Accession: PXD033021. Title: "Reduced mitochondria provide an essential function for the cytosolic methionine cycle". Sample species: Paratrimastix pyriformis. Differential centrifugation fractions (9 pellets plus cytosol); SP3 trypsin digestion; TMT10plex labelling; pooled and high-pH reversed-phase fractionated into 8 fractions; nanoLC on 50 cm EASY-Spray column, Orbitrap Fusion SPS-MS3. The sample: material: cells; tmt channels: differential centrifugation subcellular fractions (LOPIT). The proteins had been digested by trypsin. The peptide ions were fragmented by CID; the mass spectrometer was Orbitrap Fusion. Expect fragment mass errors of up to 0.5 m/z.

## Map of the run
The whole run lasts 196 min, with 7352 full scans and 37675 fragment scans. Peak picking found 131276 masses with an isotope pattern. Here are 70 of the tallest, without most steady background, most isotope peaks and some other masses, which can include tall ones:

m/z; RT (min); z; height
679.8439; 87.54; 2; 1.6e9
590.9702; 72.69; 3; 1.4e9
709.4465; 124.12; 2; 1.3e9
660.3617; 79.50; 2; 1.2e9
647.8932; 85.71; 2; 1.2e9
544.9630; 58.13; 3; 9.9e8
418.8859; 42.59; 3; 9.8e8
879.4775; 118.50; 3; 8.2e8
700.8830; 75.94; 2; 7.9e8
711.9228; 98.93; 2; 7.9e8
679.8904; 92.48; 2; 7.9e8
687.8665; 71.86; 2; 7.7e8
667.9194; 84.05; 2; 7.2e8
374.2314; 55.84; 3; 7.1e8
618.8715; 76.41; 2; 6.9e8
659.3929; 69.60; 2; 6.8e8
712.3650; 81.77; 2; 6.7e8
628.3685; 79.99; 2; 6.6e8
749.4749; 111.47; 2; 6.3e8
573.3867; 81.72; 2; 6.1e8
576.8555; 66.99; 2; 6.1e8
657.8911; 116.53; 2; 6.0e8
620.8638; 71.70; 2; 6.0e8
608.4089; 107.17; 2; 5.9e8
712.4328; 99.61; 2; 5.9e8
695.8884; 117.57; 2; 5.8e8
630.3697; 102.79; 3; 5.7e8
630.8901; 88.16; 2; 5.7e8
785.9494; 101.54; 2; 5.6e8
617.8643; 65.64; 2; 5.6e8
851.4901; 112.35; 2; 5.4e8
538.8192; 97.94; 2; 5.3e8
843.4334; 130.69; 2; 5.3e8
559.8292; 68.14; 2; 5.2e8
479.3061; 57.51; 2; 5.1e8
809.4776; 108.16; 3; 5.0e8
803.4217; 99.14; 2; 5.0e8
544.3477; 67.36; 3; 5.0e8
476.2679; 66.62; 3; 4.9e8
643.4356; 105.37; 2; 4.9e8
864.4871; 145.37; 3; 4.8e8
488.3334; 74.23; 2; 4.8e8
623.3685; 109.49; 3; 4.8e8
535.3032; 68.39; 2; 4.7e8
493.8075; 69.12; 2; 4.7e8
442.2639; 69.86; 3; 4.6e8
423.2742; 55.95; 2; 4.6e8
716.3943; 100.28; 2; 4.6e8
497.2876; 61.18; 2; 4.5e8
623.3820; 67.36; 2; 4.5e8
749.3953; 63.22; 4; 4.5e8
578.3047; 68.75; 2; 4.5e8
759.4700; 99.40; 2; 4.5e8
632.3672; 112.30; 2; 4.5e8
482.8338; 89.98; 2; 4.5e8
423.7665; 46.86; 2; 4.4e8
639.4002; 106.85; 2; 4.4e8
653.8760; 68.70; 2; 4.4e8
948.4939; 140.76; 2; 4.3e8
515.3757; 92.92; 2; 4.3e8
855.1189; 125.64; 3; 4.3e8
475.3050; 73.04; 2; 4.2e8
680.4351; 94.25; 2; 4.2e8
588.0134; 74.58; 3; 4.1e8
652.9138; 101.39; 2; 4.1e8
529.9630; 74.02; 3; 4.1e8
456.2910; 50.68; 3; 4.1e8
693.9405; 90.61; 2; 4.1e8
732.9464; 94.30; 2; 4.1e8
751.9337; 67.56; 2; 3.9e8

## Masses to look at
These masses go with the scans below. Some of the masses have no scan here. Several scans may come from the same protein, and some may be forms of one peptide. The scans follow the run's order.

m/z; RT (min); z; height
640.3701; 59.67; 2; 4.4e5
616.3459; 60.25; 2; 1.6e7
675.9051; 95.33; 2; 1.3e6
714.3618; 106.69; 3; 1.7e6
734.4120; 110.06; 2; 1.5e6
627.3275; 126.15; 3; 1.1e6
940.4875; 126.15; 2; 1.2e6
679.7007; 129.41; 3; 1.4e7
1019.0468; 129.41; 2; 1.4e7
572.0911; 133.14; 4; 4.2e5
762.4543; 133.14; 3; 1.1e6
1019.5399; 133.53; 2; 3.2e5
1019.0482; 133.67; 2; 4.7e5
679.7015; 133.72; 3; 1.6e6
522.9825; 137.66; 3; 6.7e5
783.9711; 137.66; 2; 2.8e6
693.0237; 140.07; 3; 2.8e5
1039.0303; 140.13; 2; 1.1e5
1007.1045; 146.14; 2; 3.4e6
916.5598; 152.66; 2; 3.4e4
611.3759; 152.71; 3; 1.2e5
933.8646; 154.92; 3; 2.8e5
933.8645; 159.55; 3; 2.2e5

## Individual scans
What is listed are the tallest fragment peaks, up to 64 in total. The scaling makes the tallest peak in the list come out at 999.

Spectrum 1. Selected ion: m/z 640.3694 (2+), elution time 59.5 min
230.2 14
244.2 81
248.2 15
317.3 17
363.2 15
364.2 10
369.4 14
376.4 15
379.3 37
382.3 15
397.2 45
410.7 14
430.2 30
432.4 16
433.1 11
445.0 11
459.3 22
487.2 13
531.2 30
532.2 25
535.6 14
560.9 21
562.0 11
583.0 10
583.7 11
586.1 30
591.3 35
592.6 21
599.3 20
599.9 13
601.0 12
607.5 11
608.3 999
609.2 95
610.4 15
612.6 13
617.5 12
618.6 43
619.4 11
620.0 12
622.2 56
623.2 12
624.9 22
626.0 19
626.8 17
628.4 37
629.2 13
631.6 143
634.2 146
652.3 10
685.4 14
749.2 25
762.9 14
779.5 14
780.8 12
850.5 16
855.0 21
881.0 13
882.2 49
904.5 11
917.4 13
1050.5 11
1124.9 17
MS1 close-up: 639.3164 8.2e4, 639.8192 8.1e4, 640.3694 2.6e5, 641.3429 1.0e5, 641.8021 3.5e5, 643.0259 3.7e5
Ion assignments:
749.2 y4
430.2 b2
531.2 b3
628.4 b4
634.2 y3-H2O
631.6 parent-H2O²⁺
Matches:
#1 (tmt)-SITPEM(ox)K(tmt) - 55%
Protein: Phosphomannomutase (PAPYR_774, A0ABQ8UYW3), if the peptide is right

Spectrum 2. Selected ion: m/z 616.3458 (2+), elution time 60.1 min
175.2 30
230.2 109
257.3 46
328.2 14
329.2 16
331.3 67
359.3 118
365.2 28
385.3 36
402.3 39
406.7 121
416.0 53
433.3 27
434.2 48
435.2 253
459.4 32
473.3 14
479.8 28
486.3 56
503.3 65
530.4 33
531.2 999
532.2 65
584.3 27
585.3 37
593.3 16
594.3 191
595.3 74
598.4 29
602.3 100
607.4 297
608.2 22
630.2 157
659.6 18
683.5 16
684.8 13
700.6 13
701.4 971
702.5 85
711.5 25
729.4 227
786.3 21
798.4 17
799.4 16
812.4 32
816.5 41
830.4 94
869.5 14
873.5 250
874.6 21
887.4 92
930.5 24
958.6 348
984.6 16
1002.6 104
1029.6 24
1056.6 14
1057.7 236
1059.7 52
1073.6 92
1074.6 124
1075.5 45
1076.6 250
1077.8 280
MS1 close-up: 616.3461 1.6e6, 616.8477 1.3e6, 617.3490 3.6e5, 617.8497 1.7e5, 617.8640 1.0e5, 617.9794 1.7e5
Ion assignments:
175.2 y1
531.2 y4
630.2 y5
331.3 b1
602.3 b4
701.4 b5
958.6 b7
1057.7 b8
406.7 y7-H2O²⁺
584.3 b4-H2O
930.5 a7
1029.6 a8
830.4 y7 or b6
607.4 parent-H2O²⁺
532.2 y4 M+1
702.5 b5 M+1
Matches:
#1 (tmt)-TAAEVEQVR - 99%
Protein: DUF2428 domain-containing protein (PAPYR_1217, A0ABQ8UUE0)

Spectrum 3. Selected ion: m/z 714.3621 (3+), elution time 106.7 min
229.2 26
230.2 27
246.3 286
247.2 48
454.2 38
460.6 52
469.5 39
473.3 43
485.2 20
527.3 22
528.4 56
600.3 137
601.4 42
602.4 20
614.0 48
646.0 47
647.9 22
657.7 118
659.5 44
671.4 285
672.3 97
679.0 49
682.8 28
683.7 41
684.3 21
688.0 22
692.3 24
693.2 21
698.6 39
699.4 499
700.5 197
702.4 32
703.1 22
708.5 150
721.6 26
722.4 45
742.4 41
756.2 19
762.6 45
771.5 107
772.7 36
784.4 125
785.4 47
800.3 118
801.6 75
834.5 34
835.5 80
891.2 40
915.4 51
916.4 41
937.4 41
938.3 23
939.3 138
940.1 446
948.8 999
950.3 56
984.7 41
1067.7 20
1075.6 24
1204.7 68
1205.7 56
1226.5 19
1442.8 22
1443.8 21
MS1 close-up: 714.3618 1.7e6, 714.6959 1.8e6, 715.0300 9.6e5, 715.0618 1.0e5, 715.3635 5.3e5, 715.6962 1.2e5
Ion assignments:
246.3 y2
699.4 y6
800.3 y7
937.4 y8
1226.5 y10
771.5 y13²⁺
485.2 b3
600.3 b4
671.4 b5
784.4 b6
915.4 b7
1075.6 b8
1204.7 b9
1442.8 b11
834.5 b13²⁺
948.8 b15²⁺
939.3 b15-H2O²⁺
708.5 parent-H2O³⁺
601.4 b4 M+1
672.3 b5 M+1
700.5 y6 M+1
785.4 b6 M+1
938.3 y8 M+1
1205.7 b9 M+1
1443.8 b11 M+1
Matches:
#1 (tmt)-AALDALMC(cam)EHTPQIDAR - 99%
Protein: Methyltransferase domain-containing protein (PAPYR_4292, A0ABQ8UNI1)

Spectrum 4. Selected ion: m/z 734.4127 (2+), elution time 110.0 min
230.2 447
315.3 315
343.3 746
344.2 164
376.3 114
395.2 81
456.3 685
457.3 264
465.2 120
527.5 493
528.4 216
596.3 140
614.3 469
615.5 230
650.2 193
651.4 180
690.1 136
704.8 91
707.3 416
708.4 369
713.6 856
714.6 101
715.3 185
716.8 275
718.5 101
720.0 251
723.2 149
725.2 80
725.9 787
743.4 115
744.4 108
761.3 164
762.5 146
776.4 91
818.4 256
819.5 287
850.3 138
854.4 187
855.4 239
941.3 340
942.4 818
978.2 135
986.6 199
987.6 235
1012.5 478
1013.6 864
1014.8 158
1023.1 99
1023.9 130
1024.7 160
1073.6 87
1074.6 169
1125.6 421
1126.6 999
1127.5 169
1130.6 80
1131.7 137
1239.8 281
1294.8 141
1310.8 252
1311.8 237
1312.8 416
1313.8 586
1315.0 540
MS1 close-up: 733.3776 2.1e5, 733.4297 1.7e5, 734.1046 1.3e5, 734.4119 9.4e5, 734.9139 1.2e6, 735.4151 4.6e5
Ion assignments:
395.2 y3
650.2 y6
707.3 y7
854.4 y8
941.3 y9
1012.5 y10
1125.6 y11
343.3 b1
456.3 b2
527.5 b3
614.3 b4
761.3 b5
818.4 b6
986.6 b8
1073.6 b9
1130.6 b10
465.2 y4-NH3
596.3 b4-H2O
743.4 b5-H2O
315.3 a1
725.2 parent-H2O²⁺
457.3 b2 M+1
528.4 b3 M+1
615.5 b4 M+1
Matches:
#1 (tmt)-LLASFGPASGYR - 99%
Protein: Methyltransferase domain-containing protein (PAPYR_4292, A0ABQ8UNI1)

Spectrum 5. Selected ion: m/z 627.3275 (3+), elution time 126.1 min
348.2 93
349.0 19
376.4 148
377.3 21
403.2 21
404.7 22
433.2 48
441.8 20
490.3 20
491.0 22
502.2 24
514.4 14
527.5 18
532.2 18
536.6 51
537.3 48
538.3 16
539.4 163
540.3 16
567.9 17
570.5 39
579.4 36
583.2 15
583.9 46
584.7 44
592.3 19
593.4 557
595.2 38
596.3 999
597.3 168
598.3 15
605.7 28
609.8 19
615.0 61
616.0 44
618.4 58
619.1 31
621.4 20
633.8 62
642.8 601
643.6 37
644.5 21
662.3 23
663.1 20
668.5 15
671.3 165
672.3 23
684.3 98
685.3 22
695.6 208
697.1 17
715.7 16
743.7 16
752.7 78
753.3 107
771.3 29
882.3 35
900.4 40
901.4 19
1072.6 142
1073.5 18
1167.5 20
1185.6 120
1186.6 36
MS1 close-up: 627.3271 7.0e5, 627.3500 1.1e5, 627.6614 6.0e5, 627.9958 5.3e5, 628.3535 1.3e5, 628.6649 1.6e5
Ion assignments:
376.4 y1
539.4 y2
596.3 y3
695.6 y4
348.2 y4²⁺
433.2 y6²⁺
491.0 y7²⁺
537.3 b2
684.3 b3
771.3 b4
900.4 b5
1072.6 b7
1185.6 b8
593.4 b8²⁺
642.8 b9²⁺
671.3 b10²⁺
579.4 y3-NH3
753.3 b11²⁺ or b4-H2O
538.3 b2 M+1
540.3 y2 M+1
597.3 y3 M+1
685.3 b3 M+1
901.4 b5 M+1
1073.5 b7 M+1
1186.6 b8 M+1
Matches:
#1 (tmt)-FC(cam)FSEN(deam)GLVGYK(tmt) - 98%
Protein: Phosphomannomutase (PAPYR_774, A0ABQ8UYW3)

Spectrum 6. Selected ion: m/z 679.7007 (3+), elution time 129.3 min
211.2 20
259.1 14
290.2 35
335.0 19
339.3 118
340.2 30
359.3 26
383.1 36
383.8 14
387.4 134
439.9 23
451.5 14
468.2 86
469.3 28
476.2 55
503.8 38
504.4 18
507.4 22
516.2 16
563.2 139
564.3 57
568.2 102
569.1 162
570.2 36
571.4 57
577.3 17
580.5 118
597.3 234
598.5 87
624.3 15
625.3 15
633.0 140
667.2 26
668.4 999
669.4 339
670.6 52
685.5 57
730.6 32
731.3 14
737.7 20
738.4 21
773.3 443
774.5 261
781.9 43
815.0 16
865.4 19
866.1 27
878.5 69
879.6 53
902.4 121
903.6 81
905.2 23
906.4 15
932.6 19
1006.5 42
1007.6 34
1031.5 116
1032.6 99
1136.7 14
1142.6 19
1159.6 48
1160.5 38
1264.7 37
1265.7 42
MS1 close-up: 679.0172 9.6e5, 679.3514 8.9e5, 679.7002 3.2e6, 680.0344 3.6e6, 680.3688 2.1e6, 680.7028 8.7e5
Ion assignments:
290.2 y2
476.2 y3
563.2 y4
773.3 y6
387.4 y6²⁺
902.4 y7
1031.5 y8
1159.6 y9
580.5 y9²⁺
685.5 y11²⁺
359.3 b1
668.4 b4
878.5 b6
1006.5 b7
503.8 b7²⁺
568.2 b8²⁺
1264.7 b9
633.0 b9²⁺
571.4 y9-H2O²⁺
564.3 y4 M+1
669.4 b4 M+1
774.5 y6 M+1
903.6 y7 M+1
1160.5 y9 M+1
Matches:
#1 (tmt)-EPLVPLQEEPISWDR - 99%
Protein: Flavodoxin-like domain-containing protein (PAPYR_5731, A0ABQ8UH26)

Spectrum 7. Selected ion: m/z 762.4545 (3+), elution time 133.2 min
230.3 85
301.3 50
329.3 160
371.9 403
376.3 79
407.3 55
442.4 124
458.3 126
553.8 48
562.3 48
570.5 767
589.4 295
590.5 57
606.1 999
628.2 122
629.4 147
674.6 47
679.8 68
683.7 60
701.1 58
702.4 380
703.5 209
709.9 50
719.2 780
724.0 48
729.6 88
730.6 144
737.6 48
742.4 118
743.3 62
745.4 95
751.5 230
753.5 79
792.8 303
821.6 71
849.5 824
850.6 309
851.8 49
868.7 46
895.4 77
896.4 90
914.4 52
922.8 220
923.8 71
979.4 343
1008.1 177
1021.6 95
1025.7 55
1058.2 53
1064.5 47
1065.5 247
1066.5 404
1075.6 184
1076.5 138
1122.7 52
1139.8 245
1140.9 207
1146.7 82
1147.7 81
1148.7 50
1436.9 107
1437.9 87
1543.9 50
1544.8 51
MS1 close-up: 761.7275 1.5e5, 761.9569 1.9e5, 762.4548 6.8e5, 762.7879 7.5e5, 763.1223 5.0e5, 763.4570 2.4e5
Ion assignments:
629.4 y3
742.4 y4
371.9 y4²⁺
458.3 y6²⁺
1139.8 y8
570.5 y8²⁺
606.1 y9²⁺
1436.9 y11
719.2 y11²⁺
792.8 y12²⁺
922.8 y14²⁺
979.4 y15²⁺
329.3 b1
442.4 b2
589.4 b3
702.4 b4
849.5 b5
1075.6 b7
1146.7 b8
1543.9 b12
1025.7 y7-NH3
1122.7 y8-NH3
709.9 y11-H2O²⁺
301.3 a1
821.6 a5
590.5 b3 M+1
703.5 b4 M+1
743.3 y4 M+1
850.6 b5 M+1
1076.5 b7 M+1
1140.9 y8 M+1
1437.9 y11 M+1
1544.8 b12 M+1
Matches:
#1 (tmt)-VLFLFPEAPQGDLK(tmt)PR - 99%
Protein: Methyltransferase domain-containing protein (PAPYR_4292, A0ABQ8UNI1)

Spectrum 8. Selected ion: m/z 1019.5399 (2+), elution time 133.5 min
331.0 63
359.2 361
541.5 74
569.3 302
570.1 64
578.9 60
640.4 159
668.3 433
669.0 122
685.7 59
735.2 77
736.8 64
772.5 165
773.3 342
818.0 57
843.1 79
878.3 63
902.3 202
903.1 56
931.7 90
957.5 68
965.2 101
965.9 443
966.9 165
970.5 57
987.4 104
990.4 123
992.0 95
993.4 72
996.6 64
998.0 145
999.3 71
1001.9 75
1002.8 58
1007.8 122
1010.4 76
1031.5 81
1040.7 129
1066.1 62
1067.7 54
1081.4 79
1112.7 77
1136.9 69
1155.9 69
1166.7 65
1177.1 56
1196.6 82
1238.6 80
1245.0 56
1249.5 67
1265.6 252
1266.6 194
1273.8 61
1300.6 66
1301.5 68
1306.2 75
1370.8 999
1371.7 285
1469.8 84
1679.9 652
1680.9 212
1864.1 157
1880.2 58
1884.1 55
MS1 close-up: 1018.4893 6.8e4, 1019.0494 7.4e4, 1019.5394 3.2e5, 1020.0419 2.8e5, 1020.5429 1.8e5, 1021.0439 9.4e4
Relative to scan 6, the neutral mass is about 0.98 Da heavier. Shared peaks include scan 6's b1, b4, y6, y7 and y8.
Ion assignments:
773.3 y6
902.3 y7
1031.5 y8
1370.8 y11
1469.8 y12
1679.9 y14
359.2 b1
569.3 b3
668.3 b4
1007.8 b7
1265.6 b9
1864.1 b14
990.4 b7-NH3
331.0 a1
541.5 a3
640.4 a4
1010.4 parent-H2O²⁺
570.1 b3 M+1
1266.6 b9 M+1
1371.7 y11 M+1
1680.9 y14 M+1
Matches:
#1 (tmt)-EPLVPLQ(deam)EEPISWDR - 98%
Protein: Flavodoxin-like domain-containing protein (PAPYR_5731, A0ABQ8UH26)

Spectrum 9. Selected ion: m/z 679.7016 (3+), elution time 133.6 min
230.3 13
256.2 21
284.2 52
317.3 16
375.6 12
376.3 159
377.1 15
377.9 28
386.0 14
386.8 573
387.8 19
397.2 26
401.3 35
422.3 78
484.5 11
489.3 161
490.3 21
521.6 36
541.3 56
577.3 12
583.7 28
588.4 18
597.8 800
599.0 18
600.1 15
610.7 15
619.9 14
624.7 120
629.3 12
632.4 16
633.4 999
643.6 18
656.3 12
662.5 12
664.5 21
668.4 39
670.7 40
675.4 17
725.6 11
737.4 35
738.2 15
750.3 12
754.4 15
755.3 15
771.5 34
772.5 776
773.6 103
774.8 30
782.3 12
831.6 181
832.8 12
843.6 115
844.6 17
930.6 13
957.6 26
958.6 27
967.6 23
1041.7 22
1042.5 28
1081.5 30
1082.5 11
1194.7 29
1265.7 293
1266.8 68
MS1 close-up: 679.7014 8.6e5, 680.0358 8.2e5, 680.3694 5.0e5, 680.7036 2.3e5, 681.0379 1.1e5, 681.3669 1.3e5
Ion assignments:
376.3 y1
489.3 y2
772.5 y4
386.8 y4²⁺
843.6 y5
422.3 y5²⁺
737.4 b4
967.6 b6
1081.5 b7
541.3 b7²⁺
1194.7 b8
597.8 b8²⁺
1265.7 b9
633.4 b9²⁺
831.6 b12²⁺
624.7 b9-H2O²⁺ or b9-NH3²⁺
377.1 y1 M+1
490.3 y2 M+1
773.6 y4 M+1
844.6 y5 M+1
1082.5 b7 M+1
1266.8 b9 M+1
Matches:
#1 (tmt)-EAFC(cam)TENLAPWLK(tmt) - 99%
Protein: GPI transamidase component PIG-T (PAPYR_3965, A0ABQ8UN67)

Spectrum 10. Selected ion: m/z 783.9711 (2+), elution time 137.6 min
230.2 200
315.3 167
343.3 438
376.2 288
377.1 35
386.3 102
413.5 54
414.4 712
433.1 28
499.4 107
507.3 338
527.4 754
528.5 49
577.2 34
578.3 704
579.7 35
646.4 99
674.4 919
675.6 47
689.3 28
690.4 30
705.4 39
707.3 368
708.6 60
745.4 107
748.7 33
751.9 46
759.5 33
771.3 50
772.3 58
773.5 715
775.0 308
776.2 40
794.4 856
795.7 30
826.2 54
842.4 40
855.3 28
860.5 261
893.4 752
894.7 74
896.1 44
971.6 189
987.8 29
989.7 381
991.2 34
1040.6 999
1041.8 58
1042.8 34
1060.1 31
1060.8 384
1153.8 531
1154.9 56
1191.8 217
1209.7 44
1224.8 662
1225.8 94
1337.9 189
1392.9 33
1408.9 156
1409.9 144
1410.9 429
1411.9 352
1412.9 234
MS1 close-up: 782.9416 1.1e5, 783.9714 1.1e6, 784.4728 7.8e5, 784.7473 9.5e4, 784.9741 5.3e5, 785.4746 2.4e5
Ion assignments:
376.2 y1
507.3 y2
578.3 y3
707.3 y4
794.4 y5
893.4 y6
1040.6 y7
1153.8 y8
1224.8 y9
343.3 b1
414.4 b2
527.4 b3
674.4 b4
773.5 b5
860.5 b6
989.7 b7
1060.8 b8
1191.8 b9
689.3 y4-H2O
690.4 y4-NH3
842.4 b6-H2O
971.6 b7-H2O
315.3 a1
386.3 a2
499.4 a3
646.4 a4
775.0 parent-H2O²⁺
377.1 y1 M+1
528.5 b3 M+1
1154.9 y8 M+1
1225.8 y9 M+1
Matches:
#1 (tmt)-LALFVSEAMK(tmt) - 99%
Protein: Phosphomannomutase (PAPYR_774, A0ABQ8UYW3)

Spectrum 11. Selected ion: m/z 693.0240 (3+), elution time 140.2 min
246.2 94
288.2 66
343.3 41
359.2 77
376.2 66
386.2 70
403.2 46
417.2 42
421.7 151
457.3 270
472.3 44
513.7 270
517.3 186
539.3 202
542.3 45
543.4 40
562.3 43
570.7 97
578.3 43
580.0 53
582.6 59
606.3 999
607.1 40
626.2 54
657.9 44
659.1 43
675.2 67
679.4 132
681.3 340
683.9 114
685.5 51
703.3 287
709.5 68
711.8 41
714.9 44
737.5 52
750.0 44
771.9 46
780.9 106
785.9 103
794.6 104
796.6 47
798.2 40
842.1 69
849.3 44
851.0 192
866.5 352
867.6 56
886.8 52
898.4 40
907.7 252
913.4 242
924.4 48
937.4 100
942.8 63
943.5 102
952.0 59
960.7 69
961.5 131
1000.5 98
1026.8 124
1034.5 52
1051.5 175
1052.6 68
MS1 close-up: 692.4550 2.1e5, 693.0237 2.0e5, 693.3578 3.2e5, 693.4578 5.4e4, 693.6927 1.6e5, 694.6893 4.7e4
Ion assignments:
288.2 y2
403.2 y3
517.3 y4
703.3 y5
866.5 y6
937.4 y7
1051.5 y8
359.2 b1
913.4 b7
457.3 b7²⁺
513.7 b8²⁺
570.7 b9²⁺
606.3 b10²⁺
780.9 b12²⁺
952.0 b15²⁺
1034.5 y8-NH3
851.0 y15-H2O²⁺
867.6 y6 M+1
1052.6 y8 M+1
Matches:
#1 (tmt)-EPSDLAAINAYWNDLR - 99%
Protein: Protein kinase domain-containing protein (PAPYR_7951, A0ABQ8UF45)

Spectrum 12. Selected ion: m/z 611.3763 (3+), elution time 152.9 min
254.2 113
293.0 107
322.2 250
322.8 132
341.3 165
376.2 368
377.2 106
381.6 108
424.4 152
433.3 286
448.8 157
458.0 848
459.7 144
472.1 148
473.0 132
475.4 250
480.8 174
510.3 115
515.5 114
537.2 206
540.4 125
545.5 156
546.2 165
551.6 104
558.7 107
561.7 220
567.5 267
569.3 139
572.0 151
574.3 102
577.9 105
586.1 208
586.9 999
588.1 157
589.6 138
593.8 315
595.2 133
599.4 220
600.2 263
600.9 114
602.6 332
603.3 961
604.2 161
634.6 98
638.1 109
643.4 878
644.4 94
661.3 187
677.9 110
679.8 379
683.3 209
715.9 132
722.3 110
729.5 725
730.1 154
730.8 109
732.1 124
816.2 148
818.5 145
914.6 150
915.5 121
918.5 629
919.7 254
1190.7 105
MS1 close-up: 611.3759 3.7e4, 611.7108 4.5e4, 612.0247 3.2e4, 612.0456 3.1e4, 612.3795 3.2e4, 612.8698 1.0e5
Ion assignments:
376.2 y1
433.3 y2
643.4 y4
322.2 y4²⁺
914.6 y7
458.0 y7²⁺
558.7 y9²⁺
569.3 b3
918.5 b6
459.7 b6²⁺
377.2 y1 M+1
644.4 y4 M+1
Matches:
#1 (tmt)-LILFMAPSSPLGK(tmt) - 99%
Protein: DUF2428 domain-containing protein (PAPYR_1217, A0ABQ8UUE0)

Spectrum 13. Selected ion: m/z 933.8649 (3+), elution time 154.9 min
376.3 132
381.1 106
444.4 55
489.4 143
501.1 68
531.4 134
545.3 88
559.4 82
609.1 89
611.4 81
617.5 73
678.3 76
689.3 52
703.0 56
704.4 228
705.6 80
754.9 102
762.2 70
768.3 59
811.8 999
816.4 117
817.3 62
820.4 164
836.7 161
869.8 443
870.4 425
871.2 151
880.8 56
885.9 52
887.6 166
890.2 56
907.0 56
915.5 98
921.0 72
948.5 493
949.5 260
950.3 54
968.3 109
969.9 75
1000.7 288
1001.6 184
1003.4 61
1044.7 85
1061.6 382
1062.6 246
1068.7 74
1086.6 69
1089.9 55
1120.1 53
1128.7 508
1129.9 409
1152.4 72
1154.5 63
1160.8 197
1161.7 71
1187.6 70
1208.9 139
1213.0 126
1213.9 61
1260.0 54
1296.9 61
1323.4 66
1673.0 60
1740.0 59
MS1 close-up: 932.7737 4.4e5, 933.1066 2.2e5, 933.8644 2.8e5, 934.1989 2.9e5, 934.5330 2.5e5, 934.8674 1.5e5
Ion assignments:
376.3 y1
489.4 y2
617.5 y3
704.4 y4
948.5 y6
1061.6 y7
531.4 y7²⁺
1160.8 y8
836.7 y13²⁺
816.4 b6
887.6 b7
1000.7 b8
1128.7 b9
1296.9 b11
820.4 b14²⁺
869.8 b15²⁺
1213.0 b21²⁺
1044.7 y7-NH3
754.9 b13-H2O²⁺
811.8 b14-H2O²⁺
705.6 y4 M+1
817.3 b6 M+1
949.5 y6 M+1
1001.6 b8 M+1
1062.6 y7 M+1
1129.9 b9 M+1
1161.7 y8 M+1
Matches:
#1 (tmt)-SASDLLALQPAETLVIN(deam)ESQLK(tmt) - 90%
Protein: Flavodoxin-like domain-containing protein (PAPYR_5731, A0ABQ8UH26)

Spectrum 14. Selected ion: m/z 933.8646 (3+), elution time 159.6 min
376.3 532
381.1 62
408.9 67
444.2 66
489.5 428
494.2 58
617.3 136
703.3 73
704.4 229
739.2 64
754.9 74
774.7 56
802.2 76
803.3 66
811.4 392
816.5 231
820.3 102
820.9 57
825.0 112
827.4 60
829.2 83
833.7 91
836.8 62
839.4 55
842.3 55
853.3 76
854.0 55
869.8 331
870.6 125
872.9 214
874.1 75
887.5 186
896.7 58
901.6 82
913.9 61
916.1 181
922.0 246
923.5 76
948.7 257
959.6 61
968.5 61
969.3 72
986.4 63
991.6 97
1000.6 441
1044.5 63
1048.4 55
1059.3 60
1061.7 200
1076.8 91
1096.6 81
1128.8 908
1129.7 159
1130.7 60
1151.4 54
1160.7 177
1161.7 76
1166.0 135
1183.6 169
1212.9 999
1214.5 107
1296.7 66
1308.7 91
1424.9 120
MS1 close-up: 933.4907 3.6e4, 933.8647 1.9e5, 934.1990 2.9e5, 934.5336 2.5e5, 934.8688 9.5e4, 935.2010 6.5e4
The same precursor as scan 13, but 5 min later. Recurring here: that scan's y1, y2, y3, y4, y6, y7, y8 and y13²⁺.
Ion assignments:
376.3 y1
489.5 y2
617.3 y3
704.4 y4
833.7 y5
948.7 y6
1061.7 y7
1160.7 y8
836.8 y13²⁺
703.3 b5
816.5 b6
887.5 b7
1000.6 b8
1128.8 b9
1296.7 b11
869.8 b15²⁺
1212.9 b21²⁺
811.4 b14-H2O²⁺
1129.7 b9 M+1
1161.7 y8 M+1
Matches:
#1 (tmt)-SASDLLALQPAETLVIN(deam)ESQLK(tmt) - 98%
Protein: Flavodoxin-like domain-containing protein (PAPYR_5731, A0ABQ8UH26)

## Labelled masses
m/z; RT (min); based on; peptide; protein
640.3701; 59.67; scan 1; (tmt)-SITPEM(ox)K(tmt) (uncertain); Phosphomannomutase (A0ABQ8UYW3), if the peptide is right
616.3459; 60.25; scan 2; (tmt)-TAAEVEQVR; DUF2428 domain-containing protein (A0ABQ8UUE0)
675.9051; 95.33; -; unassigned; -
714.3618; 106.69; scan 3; (tmt)-AALDALMC(cam)EHTPQIDAR; Methyltransferase domain-containing protein (A0ABQ8UNI1)
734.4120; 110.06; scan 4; (tmt)-LLASFGPASGYR; Methyltransferase domain-containing protein (A0ABQ8UNI1)
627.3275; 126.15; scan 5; (tmt)-FC(cam)FSEN(deam)GLVGYK(tmt); Phosphomannomutase (A0ABQ8UYW3)
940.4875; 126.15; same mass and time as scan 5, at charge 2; (tmt)-FC(cam)FSEN(deam)GLVGYK(tmt); Phosphomannomutase (A0ABQ8UYW3)
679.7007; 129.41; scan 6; (tmt)-EPLVPLQEEPISWDR; Flavodoxin-like domain-containing protein (A0ABQ8UH26)
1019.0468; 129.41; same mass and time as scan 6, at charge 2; (tmt)-EPLVPLQEEPISWDR; Flavodoxin-like domain-containing protein (A0ABQ8UH26)
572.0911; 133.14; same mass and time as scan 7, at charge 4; (tmt)-VLFLFPEAPQGDLK(tmt)PR; Methyltransferase domain-containing protein (A0ABQ8UNI1)
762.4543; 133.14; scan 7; (tmt)-VLFLFPEAPQGDLK(tmt)PR; Methyltransferase domain-containing protein (A0ABQ8UNI1)
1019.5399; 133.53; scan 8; (tmt)-EPLVPLQ(deam)EEPISWDR; Flavodoxin-like domain-containing protein (A0ABQ8UH26)
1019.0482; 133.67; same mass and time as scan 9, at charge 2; (tmt)-EAFC(cam)TENLAPWLK(tmt); GPI transamidase component PIG-T (A0ABQ8UN67)
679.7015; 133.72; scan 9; (tmt)-EAFC(cam)TENLAPWLK(tmt); GPI transamidase component PIG-T (A0ABQ8UN67)
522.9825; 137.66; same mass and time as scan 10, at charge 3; (tmt)-LALFVSEAMK(tmt); Phosphomannomutase (A0ABQ8UYW3)
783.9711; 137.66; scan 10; (tmt)-LALFVSEAMK(tmt); Phosphomannomutase (A0ABQ8UYW3)
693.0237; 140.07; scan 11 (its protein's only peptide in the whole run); (tmt)-EPSDLAAINAYWNDLR; Protein kinase domain-containing protein (A0ABQ8UF45) (rests on one peptide)
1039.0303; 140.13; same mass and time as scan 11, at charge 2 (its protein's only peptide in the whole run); (tmt)-EPSDLAAINAYWNDLR; Protein kinase domain-containing protein (A0ABQ8UF45) (rests on one peptide)
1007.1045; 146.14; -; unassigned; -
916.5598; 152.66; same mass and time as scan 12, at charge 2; (tmt)-LILFMAPSSPLGK(tmt); DUF2428 domain-containing protein (A0ABQ8UUE0)
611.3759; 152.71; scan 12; (tmt)-LILFMAPSSPLGK(tmt); DUF2428 domain-containing protein (A0ABQ8UUE0)
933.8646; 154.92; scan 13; (tmt)-SASDLLALQPAETLVIN(deam)ESQLK(tmt); Flavodoxin-like domain-containing protein (A0ABQ8UH26)
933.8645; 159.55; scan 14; (tmt)-SASDLLALQPAETLVIN(deam)ESQLK(tmt); Flavodoxin-like domain-containing protein (A0ABQ8UH26)

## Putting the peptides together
- Scans 2 and 12: 2 peptides of DUF2428 domain-containing protein (PAPYR_1217, A0ABQ8UUE0). These scans cover residues 85-97 and 2522-2530 of its 3139 residues.
- Scans 3, 4 and 7: 3 peptides of Methyltransferase domain-containing protein (PAPYR_4292, A0ABQ8UNI1). These scans cover residues 121-137, 169-180 and 822-837 of its 887 residues.
- Scans 5 and 10: 2 peptides of Phosphomannomutase (PAPYR_774, A0ABQ8UYW3). These scans cover residues 67-78 and 97-106 of its 247 residues. Scan 1 may belong here too.
- Scans 6, 8, 13 and 14: 2 peptides of Flavodoxin-like domain-containing protein (PAPYR_5731, A0ABQ8UH26). These scans cover residues 78-92 and 148-169 of its 209 residues.